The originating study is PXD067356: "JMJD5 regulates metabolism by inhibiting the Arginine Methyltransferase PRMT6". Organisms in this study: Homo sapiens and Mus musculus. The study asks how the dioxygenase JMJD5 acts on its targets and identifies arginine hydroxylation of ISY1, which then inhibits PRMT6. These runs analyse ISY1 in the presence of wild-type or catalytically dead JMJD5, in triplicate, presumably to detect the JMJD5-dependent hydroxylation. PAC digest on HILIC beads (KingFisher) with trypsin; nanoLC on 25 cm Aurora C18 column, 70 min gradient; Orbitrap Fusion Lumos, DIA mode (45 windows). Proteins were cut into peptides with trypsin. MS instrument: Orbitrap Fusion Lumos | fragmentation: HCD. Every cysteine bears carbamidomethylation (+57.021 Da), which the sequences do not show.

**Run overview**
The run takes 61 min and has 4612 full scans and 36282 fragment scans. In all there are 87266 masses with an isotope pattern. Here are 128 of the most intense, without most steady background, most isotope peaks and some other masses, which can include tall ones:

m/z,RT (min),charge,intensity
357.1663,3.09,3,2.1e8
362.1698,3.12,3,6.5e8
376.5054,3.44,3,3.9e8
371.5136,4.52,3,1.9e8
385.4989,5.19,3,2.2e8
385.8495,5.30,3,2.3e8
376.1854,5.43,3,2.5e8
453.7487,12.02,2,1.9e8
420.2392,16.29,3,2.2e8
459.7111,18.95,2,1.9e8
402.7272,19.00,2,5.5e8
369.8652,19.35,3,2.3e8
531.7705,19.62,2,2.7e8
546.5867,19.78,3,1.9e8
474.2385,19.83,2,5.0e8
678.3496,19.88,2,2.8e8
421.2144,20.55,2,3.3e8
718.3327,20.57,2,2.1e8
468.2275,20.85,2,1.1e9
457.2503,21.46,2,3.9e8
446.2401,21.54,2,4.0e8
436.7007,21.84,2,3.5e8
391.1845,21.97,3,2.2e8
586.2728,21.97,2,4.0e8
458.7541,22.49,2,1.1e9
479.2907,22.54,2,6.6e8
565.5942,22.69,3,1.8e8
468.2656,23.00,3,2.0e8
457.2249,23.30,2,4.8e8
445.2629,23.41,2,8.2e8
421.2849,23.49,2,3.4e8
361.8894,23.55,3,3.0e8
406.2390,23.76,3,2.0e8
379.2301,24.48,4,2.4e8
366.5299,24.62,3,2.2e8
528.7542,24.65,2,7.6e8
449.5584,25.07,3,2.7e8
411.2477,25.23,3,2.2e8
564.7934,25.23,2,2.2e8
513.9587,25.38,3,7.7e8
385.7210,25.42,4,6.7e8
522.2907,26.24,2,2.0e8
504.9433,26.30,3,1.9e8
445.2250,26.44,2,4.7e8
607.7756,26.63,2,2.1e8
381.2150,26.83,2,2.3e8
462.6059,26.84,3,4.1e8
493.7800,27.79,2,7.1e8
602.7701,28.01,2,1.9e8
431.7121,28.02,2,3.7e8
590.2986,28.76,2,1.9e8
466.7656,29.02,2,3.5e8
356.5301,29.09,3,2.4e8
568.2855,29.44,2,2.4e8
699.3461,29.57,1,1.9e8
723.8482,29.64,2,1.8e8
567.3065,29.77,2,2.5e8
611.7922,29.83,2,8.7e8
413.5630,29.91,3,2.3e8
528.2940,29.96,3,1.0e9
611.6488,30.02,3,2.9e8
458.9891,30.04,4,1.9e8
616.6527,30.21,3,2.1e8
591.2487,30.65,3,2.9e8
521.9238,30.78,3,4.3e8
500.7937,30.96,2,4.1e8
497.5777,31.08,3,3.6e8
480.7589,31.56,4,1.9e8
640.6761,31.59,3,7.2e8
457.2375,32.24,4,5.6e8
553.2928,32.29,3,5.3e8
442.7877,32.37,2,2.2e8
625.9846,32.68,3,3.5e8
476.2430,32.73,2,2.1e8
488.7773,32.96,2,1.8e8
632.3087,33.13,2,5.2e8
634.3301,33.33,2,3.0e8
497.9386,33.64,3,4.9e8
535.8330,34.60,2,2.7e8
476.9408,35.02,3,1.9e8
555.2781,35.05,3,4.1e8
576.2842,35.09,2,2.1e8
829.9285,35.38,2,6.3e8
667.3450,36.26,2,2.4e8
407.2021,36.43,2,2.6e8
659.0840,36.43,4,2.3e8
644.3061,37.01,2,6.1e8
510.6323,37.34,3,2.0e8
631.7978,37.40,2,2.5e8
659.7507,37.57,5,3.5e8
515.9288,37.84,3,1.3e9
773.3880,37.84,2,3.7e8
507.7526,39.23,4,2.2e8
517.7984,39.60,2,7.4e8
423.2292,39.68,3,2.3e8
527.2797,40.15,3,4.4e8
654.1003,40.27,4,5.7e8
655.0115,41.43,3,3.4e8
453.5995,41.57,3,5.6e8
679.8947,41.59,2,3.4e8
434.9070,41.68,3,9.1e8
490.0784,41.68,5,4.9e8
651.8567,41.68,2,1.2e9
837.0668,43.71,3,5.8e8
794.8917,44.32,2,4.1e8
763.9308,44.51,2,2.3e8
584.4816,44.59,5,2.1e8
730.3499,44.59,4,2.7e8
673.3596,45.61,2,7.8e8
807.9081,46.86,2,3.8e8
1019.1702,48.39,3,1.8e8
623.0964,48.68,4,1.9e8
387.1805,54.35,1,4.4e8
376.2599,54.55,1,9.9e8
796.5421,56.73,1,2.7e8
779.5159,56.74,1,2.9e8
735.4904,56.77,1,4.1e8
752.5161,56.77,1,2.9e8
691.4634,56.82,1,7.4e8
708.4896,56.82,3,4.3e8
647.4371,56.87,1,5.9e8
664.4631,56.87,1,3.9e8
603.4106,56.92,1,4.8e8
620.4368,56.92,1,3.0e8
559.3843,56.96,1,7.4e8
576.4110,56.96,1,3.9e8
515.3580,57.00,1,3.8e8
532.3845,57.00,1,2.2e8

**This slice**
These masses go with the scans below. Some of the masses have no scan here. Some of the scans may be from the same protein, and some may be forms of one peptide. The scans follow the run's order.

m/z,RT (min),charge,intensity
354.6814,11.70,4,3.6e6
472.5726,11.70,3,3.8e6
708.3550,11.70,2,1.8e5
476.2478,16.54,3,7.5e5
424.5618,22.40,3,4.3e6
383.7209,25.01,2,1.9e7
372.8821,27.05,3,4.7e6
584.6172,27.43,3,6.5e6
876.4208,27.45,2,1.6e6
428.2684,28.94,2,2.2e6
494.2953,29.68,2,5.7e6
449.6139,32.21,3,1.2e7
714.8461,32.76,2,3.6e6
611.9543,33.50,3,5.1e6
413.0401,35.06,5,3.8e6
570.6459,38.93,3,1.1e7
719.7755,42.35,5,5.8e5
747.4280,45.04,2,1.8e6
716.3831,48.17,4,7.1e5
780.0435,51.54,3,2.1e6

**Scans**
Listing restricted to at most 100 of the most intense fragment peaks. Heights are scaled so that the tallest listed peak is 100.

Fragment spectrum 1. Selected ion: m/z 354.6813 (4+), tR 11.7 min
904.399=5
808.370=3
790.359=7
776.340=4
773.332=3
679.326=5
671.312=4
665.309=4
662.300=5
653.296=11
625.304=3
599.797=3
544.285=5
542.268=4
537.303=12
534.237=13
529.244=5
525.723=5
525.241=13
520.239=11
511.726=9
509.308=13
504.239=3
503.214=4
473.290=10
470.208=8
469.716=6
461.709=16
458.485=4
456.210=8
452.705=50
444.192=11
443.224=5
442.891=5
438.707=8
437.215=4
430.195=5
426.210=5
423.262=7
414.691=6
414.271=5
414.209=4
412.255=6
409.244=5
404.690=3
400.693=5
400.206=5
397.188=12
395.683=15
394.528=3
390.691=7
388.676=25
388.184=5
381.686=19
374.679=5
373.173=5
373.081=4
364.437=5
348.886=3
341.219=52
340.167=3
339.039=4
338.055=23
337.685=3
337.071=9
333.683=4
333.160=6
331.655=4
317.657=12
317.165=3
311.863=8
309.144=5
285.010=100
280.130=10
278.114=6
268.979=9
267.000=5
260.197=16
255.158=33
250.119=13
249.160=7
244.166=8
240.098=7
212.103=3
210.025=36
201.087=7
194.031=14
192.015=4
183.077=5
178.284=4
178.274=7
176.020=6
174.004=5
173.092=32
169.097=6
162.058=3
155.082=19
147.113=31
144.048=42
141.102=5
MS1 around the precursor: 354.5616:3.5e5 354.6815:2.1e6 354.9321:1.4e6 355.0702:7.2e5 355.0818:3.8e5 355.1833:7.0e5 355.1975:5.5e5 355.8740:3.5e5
Matched peaks:
173.092 → a2
147.113 → y1
260.197 → y2
537.303 → y4
423.262 → y3
201.087 → b2
544.285 → y8++
183.077 → b2-H2O
599.797 → y9-NH3++
337.685 → y5++
Candidate sequences:
1) AEQERQHNYLK (0.90)
From: Pre-mRNA-processing-splicing factor 8 (PRPF8, Q6P2Q9)

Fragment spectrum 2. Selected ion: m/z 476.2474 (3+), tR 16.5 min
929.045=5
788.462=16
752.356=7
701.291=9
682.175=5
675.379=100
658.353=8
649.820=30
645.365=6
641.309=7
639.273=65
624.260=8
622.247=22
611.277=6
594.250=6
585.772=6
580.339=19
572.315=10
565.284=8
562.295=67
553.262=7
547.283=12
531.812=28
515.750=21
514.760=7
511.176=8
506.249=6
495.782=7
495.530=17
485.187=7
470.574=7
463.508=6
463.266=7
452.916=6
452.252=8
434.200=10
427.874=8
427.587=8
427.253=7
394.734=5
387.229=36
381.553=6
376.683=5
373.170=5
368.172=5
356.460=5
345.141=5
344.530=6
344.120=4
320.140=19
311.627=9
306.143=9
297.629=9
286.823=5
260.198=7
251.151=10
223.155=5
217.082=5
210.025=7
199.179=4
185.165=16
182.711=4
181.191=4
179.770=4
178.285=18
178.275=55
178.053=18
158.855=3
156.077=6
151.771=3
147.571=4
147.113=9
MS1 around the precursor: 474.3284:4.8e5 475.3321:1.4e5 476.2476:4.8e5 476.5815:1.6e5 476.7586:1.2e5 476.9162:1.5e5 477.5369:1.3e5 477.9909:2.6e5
Matched peaks:
675.379 → y6
562.295 → y5
639.273 → b5
649.820 → y11++
622.247 → b5-NH3
320.140 → b5++
788.462 → y7
251.151 → internal HI
147.113 → y1
311.627 → b5-NH3++
511.176 → internal DEEH
658.353 → y6-NH3
470.574 → precursor-NH3+++
463.266 → y8++
641.309 → y11-NH3++
485.187 → b4-NH3
752.356 → b6
611.277 → a5
368.172 → b6-NH3++
394.734 → y7++
376.683 → b6++
223.155 → internal HI-CO
373.170 → b3
Candidate sequences:
1) KDEEHILSGRDK (0.99)
From: GPALPP motifs-containing protein 1 (GPALPP1, Q8IXQ4)

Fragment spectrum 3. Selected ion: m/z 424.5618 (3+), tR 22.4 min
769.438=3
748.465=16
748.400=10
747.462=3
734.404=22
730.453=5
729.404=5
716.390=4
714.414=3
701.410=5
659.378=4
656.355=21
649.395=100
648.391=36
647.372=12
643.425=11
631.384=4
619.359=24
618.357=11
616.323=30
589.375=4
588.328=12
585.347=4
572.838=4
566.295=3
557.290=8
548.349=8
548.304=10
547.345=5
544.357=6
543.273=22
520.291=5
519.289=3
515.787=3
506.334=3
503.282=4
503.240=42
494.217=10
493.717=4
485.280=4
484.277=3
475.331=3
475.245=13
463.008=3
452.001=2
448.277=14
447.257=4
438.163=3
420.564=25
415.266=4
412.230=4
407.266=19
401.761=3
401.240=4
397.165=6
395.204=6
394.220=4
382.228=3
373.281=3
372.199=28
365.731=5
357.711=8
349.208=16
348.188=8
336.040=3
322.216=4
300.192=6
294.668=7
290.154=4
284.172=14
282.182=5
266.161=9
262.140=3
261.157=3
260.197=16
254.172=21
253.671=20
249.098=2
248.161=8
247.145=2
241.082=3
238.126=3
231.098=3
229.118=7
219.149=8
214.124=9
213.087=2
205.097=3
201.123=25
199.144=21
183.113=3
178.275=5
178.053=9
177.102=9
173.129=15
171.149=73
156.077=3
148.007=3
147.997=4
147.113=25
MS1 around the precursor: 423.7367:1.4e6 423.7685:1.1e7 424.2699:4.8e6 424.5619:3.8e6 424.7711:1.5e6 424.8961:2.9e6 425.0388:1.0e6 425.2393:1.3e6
Matched peaks:
503.240 → b4
616.323 → b5
372.199 → b3
147.113 → y1
543.273 → y4
656.355 → y5
284.172 → y2
475.245 → a4
588.328 → a5
266.161 → y2-H2O
395.204 → y3-NH3
701.410 → a6
729.404 → b6
394.220 → y3-H2O
412.230 → y3
769.438 → y6
Candidate sequences:
1) TRNMLIMQHK (0.99)
From: Protein fantom (RPGRIP1L, Q68CZ1)
Likely also present: VVTVVTTK, charge 2, m/z 423.77; its peaks: b2 199.144, y2 248.161, b3 300.192, y3 349.208, y4 448.277, y5 547.345, y6 648.391, y7 747.462

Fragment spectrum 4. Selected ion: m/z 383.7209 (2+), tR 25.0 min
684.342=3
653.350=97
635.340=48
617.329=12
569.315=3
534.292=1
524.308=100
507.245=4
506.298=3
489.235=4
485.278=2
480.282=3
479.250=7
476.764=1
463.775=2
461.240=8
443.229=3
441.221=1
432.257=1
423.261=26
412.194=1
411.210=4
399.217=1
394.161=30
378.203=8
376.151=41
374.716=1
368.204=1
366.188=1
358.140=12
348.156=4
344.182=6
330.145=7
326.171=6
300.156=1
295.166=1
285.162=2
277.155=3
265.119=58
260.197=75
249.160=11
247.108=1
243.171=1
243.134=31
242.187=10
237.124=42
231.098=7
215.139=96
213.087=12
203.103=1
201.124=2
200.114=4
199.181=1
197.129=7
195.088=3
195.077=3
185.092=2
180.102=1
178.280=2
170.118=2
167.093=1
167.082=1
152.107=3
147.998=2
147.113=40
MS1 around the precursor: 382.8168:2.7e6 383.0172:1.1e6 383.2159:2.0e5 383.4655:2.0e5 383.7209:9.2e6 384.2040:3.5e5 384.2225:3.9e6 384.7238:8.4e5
Matched peaks: none made
Candidate sequences: unassigned

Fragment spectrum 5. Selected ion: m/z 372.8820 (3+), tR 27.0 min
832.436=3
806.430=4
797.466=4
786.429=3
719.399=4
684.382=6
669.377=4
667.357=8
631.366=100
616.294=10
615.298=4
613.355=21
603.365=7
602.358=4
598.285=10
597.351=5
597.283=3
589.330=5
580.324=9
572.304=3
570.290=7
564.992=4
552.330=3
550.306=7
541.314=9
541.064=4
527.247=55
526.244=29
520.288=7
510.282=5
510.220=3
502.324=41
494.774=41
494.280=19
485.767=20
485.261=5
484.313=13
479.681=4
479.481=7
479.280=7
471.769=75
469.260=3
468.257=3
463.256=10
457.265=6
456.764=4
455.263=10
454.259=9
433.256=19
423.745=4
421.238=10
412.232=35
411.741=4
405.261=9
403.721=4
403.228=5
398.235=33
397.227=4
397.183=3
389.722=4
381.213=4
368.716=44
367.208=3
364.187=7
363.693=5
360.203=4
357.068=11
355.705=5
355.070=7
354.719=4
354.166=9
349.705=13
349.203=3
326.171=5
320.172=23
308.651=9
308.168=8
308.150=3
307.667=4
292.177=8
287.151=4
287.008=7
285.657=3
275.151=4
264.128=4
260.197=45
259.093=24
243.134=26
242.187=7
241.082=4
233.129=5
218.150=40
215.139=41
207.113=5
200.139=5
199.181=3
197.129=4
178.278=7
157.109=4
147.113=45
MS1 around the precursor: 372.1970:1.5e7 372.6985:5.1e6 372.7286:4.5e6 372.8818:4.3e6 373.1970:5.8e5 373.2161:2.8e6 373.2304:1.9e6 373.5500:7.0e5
Matched peaks:
147.113 → y1
368.716 → b5++
412.232 → b6++
320.172 → b2
485.767 → b7++
433.256 → b3
580.324 → b4
405.261 → a3
667.357 → y5-NH3
292.177 → a2
520.288 → y4-NH3
364.187 → y3-NH3
684.382 → y5
403.228 → b6-H2O++
797.466 → y6
806.430 → b6-NH3
360.203 → b5-NH3++
403.721 → b6-NH3++
719.399 → b5-NH3
381.213 → y3
552.330 → a4
367.208 → precursor-NH3+++
Candidate sequences:
1) RYLFRSFK (0.99)
From: Pre-mRNA-processing-splicing factor 8 (PRPF8, Q6P2Q9)

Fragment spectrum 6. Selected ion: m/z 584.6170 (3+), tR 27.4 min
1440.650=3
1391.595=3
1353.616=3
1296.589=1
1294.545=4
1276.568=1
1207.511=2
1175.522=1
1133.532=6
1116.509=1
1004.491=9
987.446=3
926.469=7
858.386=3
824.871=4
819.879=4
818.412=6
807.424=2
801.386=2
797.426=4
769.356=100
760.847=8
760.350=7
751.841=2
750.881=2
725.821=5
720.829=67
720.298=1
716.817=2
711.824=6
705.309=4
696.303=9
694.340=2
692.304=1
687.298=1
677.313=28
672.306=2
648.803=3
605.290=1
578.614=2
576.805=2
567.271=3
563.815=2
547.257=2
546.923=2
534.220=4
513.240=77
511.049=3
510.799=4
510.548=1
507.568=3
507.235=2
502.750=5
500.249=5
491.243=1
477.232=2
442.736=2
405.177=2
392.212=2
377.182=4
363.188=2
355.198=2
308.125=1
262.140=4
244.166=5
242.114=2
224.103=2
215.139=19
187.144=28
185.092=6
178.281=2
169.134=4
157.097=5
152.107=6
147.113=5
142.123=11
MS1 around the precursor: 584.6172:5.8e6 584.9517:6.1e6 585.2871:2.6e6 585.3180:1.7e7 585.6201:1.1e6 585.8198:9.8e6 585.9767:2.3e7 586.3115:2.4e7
Matched peaks:
769.356 → y13++
513.240 → y13+++
720.829 → y12++
677.313 → y11++
187.144 → a2
215.139 → b2
1004.491 → y8
760.847 → y13-NH3++
760.350 → y13-H2O++
711.824 → y12-H2O++
185.092 → internal PS
818.412 → y7
1133.532 → y9
502.750 → y8++
147.113 → y1
157.097 → internal PS-CO
534.220 → internal PSGYE
262.140 → y2
819.879 → y14++
567.271 → y9++
648.803 → y10++
1440.650 → y12
1353.616 → y11
363.188 → y3
242.114 → internal PSG
547.257 → y14+++ M+1
578.614 → precursor-H2O+++
405.177 → internal PSGY
801.386 → y7-NH3
477.232 → y4
546.923 → y14+++
224.103 → internal PSG-H2O
720.298 → internal PSGYEW
605.290 → y5
1116.509 → y9-NH3
1296.589 → y10
308.125 → internal SGY
Candidate sequences:
1) LTPSGYEWGRQNTDK (0.99)
From: Pre-mRNA-processing-splicing factor 8 (PRPF8, Q6P2Q9)

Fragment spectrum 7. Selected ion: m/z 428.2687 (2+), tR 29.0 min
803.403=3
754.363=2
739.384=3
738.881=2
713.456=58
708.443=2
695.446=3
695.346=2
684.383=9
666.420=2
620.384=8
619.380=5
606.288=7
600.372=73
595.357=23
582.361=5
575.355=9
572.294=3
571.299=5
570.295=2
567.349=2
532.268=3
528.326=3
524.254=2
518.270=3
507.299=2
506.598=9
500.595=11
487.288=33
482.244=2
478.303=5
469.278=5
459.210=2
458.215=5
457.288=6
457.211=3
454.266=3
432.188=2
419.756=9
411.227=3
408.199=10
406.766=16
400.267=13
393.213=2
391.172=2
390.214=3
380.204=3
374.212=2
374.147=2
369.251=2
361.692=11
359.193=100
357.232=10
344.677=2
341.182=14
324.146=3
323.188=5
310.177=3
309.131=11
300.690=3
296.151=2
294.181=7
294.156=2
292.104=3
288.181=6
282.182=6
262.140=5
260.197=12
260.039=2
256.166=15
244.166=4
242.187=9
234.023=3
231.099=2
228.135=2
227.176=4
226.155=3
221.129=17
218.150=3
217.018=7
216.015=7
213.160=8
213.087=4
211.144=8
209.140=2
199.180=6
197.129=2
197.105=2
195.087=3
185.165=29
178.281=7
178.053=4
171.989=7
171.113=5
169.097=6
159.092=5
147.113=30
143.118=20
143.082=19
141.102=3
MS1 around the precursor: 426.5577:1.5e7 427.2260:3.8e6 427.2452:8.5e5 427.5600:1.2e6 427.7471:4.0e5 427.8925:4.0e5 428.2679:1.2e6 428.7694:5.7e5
Matched peaks:
359.193 → y3
600.372 → y5
713.456 → y6
487.288 → y4
147.113 → y1
143.082 → b1
256.166 → b2
341.182 → y3-H2O
357.232 → y6++
419.756 → precursor-NH3++
242.187 → internal LK
199.180 → internal IL-CO
469.278 → y4-H2O
582.361 → y5-H2O
262.140 → y2
227.176 → internal IL
213.087 → internal PD
226.155 → internal KP
695.446 → y6-H2O
454.266 → internal LKPD
300.690 → y5++
369.251 → b3
Candidate sequences:
1) [Carbamyl]-VILKPDK (0.85)
From: Pre-mRNA-processing-splicing factor 8 (PRPF8, Q6P2Q9)

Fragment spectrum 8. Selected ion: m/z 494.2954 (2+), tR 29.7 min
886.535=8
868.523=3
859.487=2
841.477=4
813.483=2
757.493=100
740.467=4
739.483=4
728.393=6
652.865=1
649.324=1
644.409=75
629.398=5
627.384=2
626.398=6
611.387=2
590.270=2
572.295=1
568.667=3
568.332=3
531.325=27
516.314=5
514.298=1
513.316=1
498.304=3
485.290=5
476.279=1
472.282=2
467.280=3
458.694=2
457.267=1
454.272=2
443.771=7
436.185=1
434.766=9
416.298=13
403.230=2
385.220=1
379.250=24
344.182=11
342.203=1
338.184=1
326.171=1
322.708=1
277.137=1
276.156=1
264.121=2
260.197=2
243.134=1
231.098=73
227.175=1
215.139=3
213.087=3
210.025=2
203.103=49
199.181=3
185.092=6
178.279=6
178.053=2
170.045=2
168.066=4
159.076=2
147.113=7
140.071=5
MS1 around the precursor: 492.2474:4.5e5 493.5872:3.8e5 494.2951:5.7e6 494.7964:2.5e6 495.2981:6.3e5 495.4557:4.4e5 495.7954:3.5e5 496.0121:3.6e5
Matched peaks:
757.493 → y6
644.409 → y5
231.098 → b2
203.103 → a2
531.325 → y4
379.250 → y6++
416.298 → y3
344.182 → b3
434.766 → y7-H2O++
886.535 → y7
443.771 → y7++
147.113 → y1
728.393 → b6
626.398 → y5-H2O
485.290 → precursor-H2O++
739.483 → y6-H2O
841.477 → b7
740.467 → y6-NH3
215.139 → internal EI-CO
213.087 → b2-H2O
498.304 → internal ILDR
199.181 → internal IL-CO
868.523 → y7-H2O
813.483 → a7
627.384 → y5-NH3
260.197 → y2
513.316 → y4-H2O
322.708 → y5++
326.171 → b3-H2O
457.267 → b4
514.298 → y4-NH3
385.220 → internal LDR
243.134 → internal EI
572.295 → b5
342.203 → internal ILD
227.175 → internal IL
Candidate sequences:
1) TEILDRLK (0.99)
From: Protein fantom (RPGRIP1L, Q68CZ1)

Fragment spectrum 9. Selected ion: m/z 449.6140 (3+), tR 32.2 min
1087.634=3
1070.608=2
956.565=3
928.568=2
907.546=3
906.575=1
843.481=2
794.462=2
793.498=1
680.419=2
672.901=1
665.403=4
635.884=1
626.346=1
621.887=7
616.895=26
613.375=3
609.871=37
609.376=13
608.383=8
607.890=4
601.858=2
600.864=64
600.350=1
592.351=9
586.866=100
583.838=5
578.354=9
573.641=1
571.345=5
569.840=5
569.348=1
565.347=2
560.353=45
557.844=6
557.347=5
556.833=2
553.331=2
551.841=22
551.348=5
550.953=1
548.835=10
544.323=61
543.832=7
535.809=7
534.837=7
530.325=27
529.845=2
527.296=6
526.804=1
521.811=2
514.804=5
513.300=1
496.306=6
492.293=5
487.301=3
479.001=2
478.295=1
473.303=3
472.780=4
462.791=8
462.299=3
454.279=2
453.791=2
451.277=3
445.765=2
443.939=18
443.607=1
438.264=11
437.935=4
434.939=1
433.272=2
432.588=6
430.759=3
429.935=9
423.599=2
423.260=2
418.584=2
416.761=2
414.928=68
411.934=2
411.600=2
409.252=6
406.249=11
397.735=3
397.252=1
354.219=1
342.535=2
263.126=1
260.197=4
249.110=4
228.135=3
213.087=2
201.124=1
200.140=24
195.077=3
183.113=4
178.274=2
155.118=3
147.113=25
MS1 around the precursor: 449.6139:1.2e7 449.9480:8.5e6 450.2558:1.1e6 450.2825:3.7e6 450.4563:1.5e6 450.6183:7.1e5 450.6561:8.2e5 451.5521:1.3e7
Matched peaks:
600.864 → b10++
544.323 → b9++
560.353 → y9++
616.895 → y10++
147.113 → y1
200.140 → a2
551.841 → y9-NH3++
443.939 → precursor-NH3+++
406.249 → b7++
592.351 → b10-NH3++
462.791 → b8++
608.383 → y10-NH3++
535.809 → b9-NH3++
551.348 → y9-H2O++
607.890 → y10-H2O++
260.197 → y2
228.135 → b2
1087.634 → b9
907.546 → b8-NH3
397.735 → b7-NH3++
1070.608 → b9-NH3
454.279 → b8-NH3++
453.791 → y7++
411.934 → y10+++ M+1
411.600 → y10+++
423.260 → y3
794.462 → b7-NH3
906.575 → y7
443.607 → precursor-H2O+++
793.498 → y6
397.252 → y6++
Candidate sequences:
1) NLGRLTRLYLK (0.99)
From: Pre-mRNA-processing-splicing factor 8 (PRPF8, Q6P2Q9)

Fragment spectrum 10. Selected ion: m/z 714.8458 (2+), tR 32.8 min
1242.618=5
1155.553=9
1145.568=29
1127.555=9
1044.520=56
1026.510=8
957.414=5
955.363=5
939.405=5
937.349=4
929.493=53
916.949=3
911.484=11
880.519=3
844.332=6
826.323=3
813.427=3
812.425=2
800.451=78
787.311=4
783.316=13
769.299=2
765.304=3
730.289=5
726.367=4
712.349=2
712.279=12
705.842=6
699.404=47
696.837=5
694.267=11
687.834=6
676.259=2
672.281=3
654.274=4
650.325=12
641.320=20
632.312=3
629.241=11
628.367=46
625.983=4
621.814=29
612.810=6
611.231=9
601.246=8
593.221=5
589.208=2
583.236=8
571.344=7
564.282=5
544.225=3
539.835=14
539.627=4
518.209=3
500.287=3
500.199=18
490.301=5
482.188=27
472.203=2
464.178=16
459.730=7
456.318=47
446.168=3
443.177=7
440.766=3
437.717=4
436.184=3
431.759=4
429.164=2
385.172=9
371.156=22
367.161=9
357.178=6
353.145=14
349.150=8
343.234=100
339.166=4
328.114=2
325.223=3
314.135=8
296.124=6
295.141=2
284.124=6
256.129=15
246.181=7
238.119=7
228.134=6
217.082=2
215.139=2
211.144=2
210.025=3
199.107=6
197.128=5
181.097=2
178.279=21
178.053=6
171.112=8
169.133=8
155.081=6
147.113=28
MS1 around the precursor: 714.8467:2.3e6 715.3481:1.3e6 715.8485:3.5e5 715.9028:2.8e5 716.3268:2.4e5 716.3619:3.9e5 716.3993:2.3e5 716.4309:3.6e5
Matched peaks:
343.234 → y3
800.451 → y8
1044.520 → y10
929.493 → y9
456.318 → y4
699.404 → y7
628.367 → y6
621.814 → y12++
1145.568 → y11
147.113 → y1
482.188 → b5-H2O
371.156 → internal GPTD
641.320 → y13-H2O++
500.199 → b5
256.129 → a3
783.316 → b8-H2O
650.325 → y13++
712.279 → b7-H2O
629.241 → b6
911.484 → y9-H2O
611.231 → b6-H2O
385.172 → b4
1127.555 → y11-H2O
367.161 → b4-H2O
1026.510 → y10-H2O
314.135 → internal PTD
171.112 → internal PT-CO
169.133 → internal PV-CO
601.246 → a6
443.177 → internal PTDE
571.344 → y5
246.181 → y2
199.107 → internal PT
296.124 → internal PTD-H2O
612.810 → y12-H2O++
284.124 → b3
705.842 → precursor-H2O++
155.081 → internal GP
357.178 → a4
730.289 → b7
955.363 → b10-H2O
564.282 → y11-H2O++
197.128 → internal PV
1242.618 → y12
325.223 → y3-H2O
544.225 → internal PTDET
472.203 → a5
217.082 → internal TD
181.097 → internal PT-H2O
211.144 → internal LP
Candidate sequences:
1) [Acetyl]-SGPTDETAGDLPVK (0.99)
From: Protein fantom (RPGRIP1L, Q68CZ1)

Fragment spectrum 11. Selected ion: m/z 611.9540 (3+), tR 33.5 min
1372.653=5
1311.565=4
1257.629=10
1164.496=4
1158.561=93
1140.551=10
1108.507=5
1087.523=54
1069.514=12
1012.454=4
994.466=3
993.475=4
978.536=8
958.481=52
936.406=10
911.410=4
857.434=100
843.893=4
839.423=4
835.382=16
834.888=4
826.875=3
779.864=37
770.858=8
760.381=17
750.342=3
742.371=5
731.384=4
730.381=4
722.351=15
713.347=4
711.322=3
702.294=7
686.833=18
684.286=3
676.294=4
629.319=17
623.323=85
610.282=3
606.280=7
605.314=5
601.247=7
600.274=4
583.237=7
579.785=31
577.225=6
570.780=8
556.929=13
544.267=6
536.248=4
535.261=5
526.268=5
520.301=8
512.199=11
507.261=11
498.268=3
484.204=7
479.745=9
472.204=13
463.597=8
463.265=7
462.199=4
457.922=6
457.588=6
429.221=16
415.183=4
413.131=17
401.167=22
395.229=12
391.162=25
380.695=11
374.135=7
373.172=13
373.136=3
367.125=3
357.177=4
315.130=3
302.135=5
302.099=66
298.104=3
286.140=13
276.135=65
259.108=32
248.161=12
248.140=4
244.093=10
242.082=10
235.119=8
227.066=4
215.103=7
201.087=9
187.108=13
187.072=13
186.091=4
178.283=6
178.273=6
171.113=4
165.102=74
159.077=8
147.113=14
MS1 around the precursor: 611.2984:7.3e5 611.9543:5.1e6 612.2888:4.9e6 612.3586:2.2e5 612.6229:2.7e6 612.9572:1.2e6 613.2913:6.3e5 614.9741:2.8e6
Matched peaks:
857.434 → y7
1158.561 → y10
623.323 → y5
302.099 → internal DAD
276.135 → b2
1087.523 → y9
958.481 → y8
779.864 → y14++
259.108 → b2-NH3
579.785 → y10++
391.162 → b3
401.167 → internal DADV
686.833 → y12++
629.319 → y11++
760.381 → y6
429.221 → y7++
722.351 → y13++
147.113 → y1
286.140 → internal ADV
187.072 → internal DA
187.108 → internal DV-CO
248.161 → y2
1069.514 → y9-H2O
395.229 → y3
380.695 → y6++
244.093 → internal QD
1140.551 → y10-H2O
1257.629 → y11
201.087 → internal AE
479.745 → y8++
235.119 → internal PH
770.858 → y14-H2O++
570.780 → y10-H2O++
159.077 → internal DA-CO
374.135 → b3-NH3
215.103 → internal DV
544.267 → y9++
577.225 → b5
526.268 → y4
535.261 → y9-H2O++
1372.653 → y12
742.371 → y6-H2O
605.314 → y5-H2O
302.135 → internal AET
357.177 → internal ADVA
248.140 → a2
171.113 → internal VA
839.423 → y7-H2O
834.888 → y15-H2O++
676.294 → b6
415.183 → internal DVAE
462.199 → b4
713.347 → y13-H2O++
843.893 → y15++
610.282 → internal PHPMF
315.130 → internal QDA
Candidate sequences:
1) FQDADVAETPHPMFTK (0.99)
From: Protein fantom (RPGRIP1L, Q68CZ1)

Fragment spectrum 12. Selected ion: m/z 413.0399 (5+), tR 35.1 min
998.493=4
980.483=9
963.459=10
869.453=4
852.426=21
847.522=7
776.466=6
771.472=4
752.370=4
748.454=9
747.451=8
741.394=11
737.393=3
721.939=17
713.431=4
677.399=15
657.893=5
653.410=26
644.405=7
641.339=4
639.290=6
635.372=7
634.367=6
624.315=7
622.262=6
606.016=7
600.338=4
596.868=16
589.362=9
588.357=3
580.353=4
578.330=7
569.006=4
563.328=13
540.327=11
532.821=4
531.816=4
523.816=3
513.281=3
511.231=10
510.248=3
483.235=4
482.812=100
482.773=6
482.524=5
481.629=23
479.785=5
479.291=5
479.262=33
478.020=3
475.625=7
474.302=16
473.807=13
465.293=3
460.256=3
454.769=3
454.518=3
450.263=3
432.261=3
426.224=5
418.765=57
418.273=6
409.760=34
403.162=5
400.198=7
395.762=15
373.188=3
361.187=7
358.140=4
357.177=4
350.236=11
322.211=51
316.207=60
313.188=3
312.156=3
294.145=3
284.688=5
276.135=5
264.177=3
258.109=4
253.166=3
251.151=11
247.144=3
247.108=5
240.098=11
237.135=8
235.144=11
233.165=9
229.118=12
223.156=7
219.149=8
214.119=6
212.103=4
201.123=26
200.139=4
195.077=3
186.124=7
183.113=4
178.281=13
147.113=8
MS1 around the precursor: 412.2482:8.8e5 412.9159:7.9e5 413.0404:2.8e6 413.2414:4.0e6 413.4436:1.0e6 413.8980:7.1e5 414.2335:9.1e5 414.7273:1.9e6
Matched peaks:
482.812 → y8++
322.211 → y8+++
479.262 → internal HLLD
653.410 → y11++
201.123 → a2
481.629 → y12+++
852.426 → b7-NH3
721.939 → y12++
596.868 → y10++
474.302 → y8-NH3++
229.118 → b2
540.327 → y9++
147.113 → y1
400.198 → internal YVH
644.405 → y11-H2O++
426.224 → b7-H2O++
869.453 → b7
713.431 → y12-NH3++
569.006 → y14+++
771.472 → y13++
531.816 → y9-NH3++
357.177 → b3
513.281 → internal YVHL
588.357 → y10-NH3++
Candidate sequences:
1) VEQYVHLLDIRAARIHK (0.99)
From: Protein fantom (RPGRIP1L, Q68CZ1)

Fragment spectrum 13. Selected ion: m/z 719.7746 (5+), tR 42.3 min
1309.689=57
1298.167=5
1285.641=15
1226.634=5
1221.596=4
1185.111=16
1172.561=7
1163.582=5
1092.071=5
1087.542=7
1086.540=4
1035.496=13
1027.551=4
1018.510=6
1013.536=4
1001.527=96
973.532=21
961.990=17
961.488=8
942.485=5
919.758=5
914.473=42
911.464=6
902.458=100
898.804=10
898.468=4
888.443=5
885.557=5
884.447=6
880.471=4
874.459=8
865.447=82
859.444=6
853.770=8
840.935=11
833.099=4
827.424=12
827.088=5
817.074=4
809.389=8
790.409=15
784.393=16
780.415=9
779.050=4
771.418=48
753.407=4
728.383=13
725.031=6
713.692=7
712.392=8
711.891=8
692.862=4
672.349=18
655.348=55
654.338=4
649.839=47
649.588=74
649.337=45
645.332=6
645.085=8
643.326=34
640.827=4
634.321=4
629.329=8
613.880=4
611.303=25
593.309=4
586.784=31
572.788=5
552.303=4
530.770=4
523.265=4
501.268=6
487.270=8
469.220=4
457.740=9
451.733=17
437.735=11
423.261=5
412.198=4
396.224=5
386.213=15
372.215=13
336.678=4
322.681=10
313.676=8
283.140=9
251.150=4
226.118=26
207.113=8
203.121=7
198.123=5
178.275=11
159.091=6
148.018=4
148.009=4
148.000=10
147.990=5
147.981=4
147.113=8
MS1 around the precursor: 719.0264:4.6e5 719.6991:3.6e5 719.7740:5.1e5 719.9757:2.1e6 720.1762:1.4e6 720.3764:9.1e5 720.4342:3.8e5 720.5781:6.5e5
Matched peaks:
902.458 → b7
1001.527 → b8
865.447 → y22+++
1309.689 → y11
655.348 → y11++
771.418 → b6
914.473 → y7
226.118 → internal PQ
973.532 → a8
672.349 → b5
451.733 → b7++
1185.111 → y20++
386.213 → b6++
790.409 → y20+++
728.383 → y19+++
898.804 → y23+++ M+1
283.140 → internal PGQ
780.415 → y13++
457.740 → y7++
147.113 → y1
874.459 → a7
712.392 → y12++ M+1
711.891 → y12++
725.031 → b18+++
884.447 → b7-H2O
1018.510 → b17++
501.268 → b8++
159.091 → Imm-W
423.261 → y3
198.123 → internal PQ-CO
1092.071 → y19++
396.224 → internal LPGQ
1226.634 → b10
833.099 → y21+++
753.407 → b6-H2O
412.198 → internal PQW
880.471 → y15++
654.338 → b5-H2O
1027.551 → y8
336.678 → b5++
251.150 → internal HL
898.468 → y23+++
552.303 → y4
469.220 → internal PQWG
Candidate sequences:
1) EIRCIVMVPQWGTHQTVHLPGQLPQHEYLK (0.99)
From: Pre-mRNA-processing-splicing factor 8 (PRPF8, Q6P2Q9)

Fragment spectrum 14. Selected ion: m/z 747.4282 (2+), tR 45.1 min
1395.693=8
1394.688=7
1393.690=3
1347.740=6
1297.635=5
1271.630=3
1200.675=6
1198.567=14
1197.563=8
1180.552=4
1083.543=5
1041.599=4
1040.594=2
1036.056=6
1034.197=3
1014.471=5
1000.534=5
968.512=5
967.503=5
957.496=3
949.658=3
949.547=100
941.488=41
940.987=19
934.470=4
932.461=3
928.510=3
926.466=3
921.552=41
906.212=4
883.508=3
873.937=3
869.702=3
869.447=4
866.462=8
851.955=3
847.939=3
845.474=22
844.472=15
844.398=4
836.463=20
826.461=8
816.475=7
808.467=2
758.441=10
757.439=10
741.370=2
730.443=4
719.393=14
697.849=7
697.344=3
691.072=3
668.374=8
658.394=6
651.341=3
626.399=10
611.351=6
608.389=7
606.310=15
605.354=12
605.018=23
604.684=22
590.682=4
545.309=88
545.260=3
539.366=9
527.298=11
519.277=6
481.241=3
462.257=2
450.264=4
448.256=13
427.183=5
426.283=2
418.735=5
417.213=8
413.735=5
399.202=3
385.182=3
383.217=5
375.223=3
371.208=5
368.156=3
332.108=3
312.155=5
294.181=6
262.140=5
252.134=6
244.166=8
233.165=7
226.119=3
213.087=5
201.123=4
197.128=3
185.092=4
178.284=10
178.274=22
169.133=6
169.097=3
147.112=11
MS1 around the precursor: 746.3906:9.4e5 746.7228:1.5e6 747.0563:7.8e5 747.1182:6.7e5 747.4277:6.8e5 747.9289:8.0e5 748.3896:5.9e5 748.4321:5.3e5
Matched peaks:
949.547 → b9
545.309 → y5
921.552 → a9
836.463 → b8
448.256 → y4
147.112 → y1
668.374 → b6
611.351 → b5
1200.675 → b12
1347.740 → b13
252.134 → internal PPG
294.181 → y2
658.394 → y6
383.217 → b7++
418.735 → b8++
368.156 → b3-NH3
226.119 → internal GPA
399.202 → internal PPGF
883.508 → y9
651.341 → b6-NH3
385.182 → b3
481.241 → b4-NH3
808.467 → a8
Candidate sequences:
1) [Acetyl]-ARDLIGPALPPGFK (0.99)
From: GPALPP motifs-containing protein 1 (GPALPP1, Q8IXQ4)
Likely also present: RVVALSMSPVDDTFISGSLDK, charge 3, m/z 746.39; its peaks: y2 262.140, y3 375.223, b4 426.283, y4 462.257, y5 519.277, b5 539.366, y6 606.310, b6 626.399, y7 719.393, b7 757.439, b8 844.472, y8 866.462, b10 1040.594, y11 1197.563, y13 1393.690

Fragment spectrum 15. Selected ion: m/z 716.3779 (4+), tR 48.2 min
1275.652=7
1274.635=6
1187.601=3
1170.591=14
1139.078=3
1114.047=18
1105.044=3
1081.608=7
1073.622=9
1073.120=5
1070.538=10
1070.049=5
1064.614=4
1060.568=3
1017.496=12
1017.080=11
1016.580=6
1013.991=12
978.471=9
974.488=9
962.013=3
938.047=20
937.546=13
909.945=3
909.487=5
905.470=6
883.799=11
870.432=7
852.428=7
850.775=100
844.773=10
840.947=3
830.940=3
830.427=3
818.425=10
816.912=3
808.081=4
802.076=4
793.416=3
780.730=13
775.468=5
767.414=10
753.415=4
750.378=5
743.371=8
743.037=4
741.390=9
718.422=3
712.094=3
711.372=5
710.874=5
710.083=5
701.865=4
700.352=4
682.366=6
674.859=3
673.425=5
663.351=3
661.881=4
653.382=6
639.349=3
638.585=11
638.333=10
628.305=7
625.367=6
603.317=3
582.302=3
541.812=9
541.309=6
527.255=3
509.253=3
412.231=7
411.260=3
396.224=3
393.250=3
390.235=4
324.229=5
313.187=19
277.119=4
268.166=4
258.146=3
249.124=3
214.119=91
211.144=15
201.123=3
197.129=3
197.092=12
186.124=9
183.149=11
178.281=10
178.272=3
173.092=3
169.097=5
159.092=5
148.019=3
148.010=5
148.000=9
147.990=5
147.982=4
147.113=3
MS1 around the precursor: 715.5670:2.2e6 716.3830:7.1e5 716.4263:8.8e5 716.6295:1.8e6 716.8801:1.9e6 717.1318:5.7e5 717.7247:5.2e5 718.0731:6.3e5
Matched peaks:
850.775 → y22+++
214.119 → b2
313.187 → b3
1114.047 → y19++
211.144 → internal PL
1170.591 → y20++
780.730 → y20+++
197.092 → b2-NH3
1017.496 → y8
1013.991 → y17++
183.149 → internal PL-CO
638.585 → y22++++ M+1
883.799 → y23+++
818.425 → y21+++
638.333 → y22++++
1070.538 → y18++
978.471 → y16++
186.124 → a2
741.390 → y6
743.371 → y19+++ M+1
852.428 → y14++
412.231 → y3
870.432 → y7
628.305 → y5
1275.652 → y22++
1274.635 → y11
324.229 → internal PLI
743.037 → y19+++
277.119 → internal FE
147.113 → y1
509.253 → y8++
1187.601 → y10
411.260 → internal PLIS
258.146 → y2-NH3
249.124 → internal FE-CO
1105.044 → y19-H2O++
909.945 → y15++
527.255 → y4
197.129 → internal VP
201.123 → internal IS
Candidate sequences:
1) VNVPLISLAHDRCISGIFELTDHQK (0.99)
From: Protein fantom (RPGRIP1L, Q68CZ1)

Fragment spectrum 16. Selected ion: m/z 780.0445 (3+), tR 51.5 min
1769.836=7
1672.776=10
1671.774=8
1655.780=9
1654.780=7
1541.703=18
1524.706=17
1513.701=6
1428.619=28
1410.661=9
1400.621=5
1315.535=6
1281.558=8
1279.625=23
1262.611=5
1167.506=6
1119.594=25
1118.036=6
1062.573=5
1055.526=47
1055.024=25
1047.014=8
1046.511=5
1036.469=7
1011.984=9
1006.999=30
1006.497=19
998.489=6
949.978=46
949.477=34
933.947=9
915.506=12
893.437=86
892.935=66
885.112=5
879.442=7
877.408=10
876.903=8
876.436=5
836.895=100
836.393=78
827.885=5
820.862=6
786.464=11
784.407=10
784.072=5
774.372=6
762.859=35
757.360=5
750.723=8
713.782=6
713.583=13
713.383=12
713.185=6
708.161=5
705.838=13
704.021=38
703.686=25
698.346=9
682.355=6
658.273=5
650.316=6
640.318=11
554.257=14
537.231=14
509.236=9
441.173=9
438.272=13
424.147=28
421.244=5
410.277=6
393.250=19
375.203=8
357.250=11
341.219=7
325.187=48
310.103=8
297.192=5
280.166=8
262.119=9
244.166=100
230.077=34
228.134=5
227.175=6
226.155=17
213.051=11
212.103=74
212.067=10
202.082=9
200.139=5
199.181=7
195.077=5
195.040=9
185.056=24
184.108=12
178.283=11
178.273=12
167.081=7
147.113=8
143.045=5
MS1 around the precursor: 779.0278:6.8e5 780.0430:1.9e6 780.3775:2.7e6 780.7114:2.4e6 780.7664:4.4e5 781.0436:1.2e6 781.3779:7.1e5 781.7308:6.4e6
Matched peaks:
836.895 → y13++ M+1
244.166 → y2
893.437 → y14++ M+1
836.393 → y13++
212.103 → internal NP
892.935 → y14++
325.187 → internal PNL
1055.526 → y17++ M+1
949.978 → y15++ M+1
704.021 → y17+++ M+1
762.859 → y12++
949.477 → y15++
230.077 → b2
1006.999 → y16++ M+1
424.147 → b4-NH3
1119.594 → y9
1055.024 → y17++
703.686 → y17+++
1279.625 → y10
1006.497 → y16++
1524.706 → y12
226.155 → y2-H2O
537.231 → b5-NH3
554.257 → b5
438.272 → internal PNLL
705.838 → y11++
915.506 → y7
184.108 → internal NP-CO
640.318 → y10++
357.250 → y3
213.051 → b2-NH3
786.464 → y6
1672.776 → y13 M+1
212.067 → b2-H2O
441.173 → b4
202.082 → a2
262.119 → internal FN
1410.661 → y11
375.203 → internal LFN
1671.774 → y13
147.113 → y1
310.103 → b3-NH3
1047.014 → y17-NH3++ M+1
341.219 → internal NLL
199.181 → internal LL-CO
227.175 → internal LL
650.316 → b6-NH3
774.372 → precursor-NH3+++
827.885 → y13-NH3++
200.139 → internal NL-CO
1062.573 → y8
1046.511 → y17-NH3++
1262.611 → y10-NH3
228.134 → internal NL
Candidate sequences:
1) DNPNLLFNMCGFECRILPK (0.99)
From: Pre-mRNA-processing-splicing factor 8 (PRPF8, Q6P2Q9)

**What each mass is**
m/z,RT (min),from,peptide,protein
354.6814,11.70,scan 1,AEQERQHNYLK,PRPF8
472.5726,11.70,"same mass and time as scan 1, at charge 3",AEQERQHNYLK,PRPF8
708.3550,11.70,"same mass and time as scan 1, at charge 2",AEQERQHNYLK,PRPF8
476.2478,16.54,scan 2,KDEEHILSGRDK,GPALPP1
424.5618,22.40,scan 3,TRNMLIMQHK,RPGRIP1L
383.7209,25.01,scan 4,no label,-
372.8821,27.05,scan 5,RYLFRSFK,PRPF8
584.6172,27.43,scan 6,LTPSGYEWGRQNTDK,PRPF8
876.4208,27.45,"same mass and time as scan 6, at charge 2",LTPSGYEWGRQNTDK,PRPF8
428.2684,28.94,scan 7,[Carbamyl]-VILKPDK,PRPF8
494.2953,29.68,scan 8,TEILDRLK,RPGRIP1L
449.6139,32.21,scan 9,NLGRLTRLYLK,PRPF8
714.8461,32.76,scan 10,[Acetyl]-SGPTDETAGDLPVK,RPGRIP1L
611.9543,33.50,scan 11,FQDADVAETPHPMFTK,RPGRIP1L
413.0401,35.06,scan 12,VEQYVHLLDIRAARIHK,RPGRIP1L
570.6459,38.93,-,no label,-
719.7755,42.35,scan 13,EIRCIVMVPQWGTHQTVHLPGQLPQHEYLK,PRPF8
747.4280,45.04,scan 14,[Acetyl]-ARDLIGPALPPGFK,GPALPP1
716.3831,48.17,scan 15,VNVPLISLAHDRCISGIFELTDHQK,RPGRIP1L
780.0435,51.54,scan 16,DNPNLLFNMCGFECRILPK,PRPF8

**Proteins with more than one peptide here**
- Scans 1, 5, 6, 7, 9, 13 and 16: 7 peptides of Pre-mRNA-processing-splicing factor 8 (PRPF8, Q6P2Q9). These scans cover residues 470-477, 775-796, 1181-1199, 1952-1958, 2141-2170 and 2230-2244 of its 2335 residues.
- Scans 2 and 14: 2 peptides of GPALPP motifs-containing protein 1 (GPALPP1, Q8IXQ4). These scans cover residues 2-15 and 247-258 of its 340 residues.
- Scans 3, 8, 10, 11, 12 and 15: 6 peptides of Protein fantom (RPGRIP1L, Q68CZ1). These scans cover residues 2-15, 180-195, 404-411, 512-521, 548-564 and 880-904 of its 1315 residues.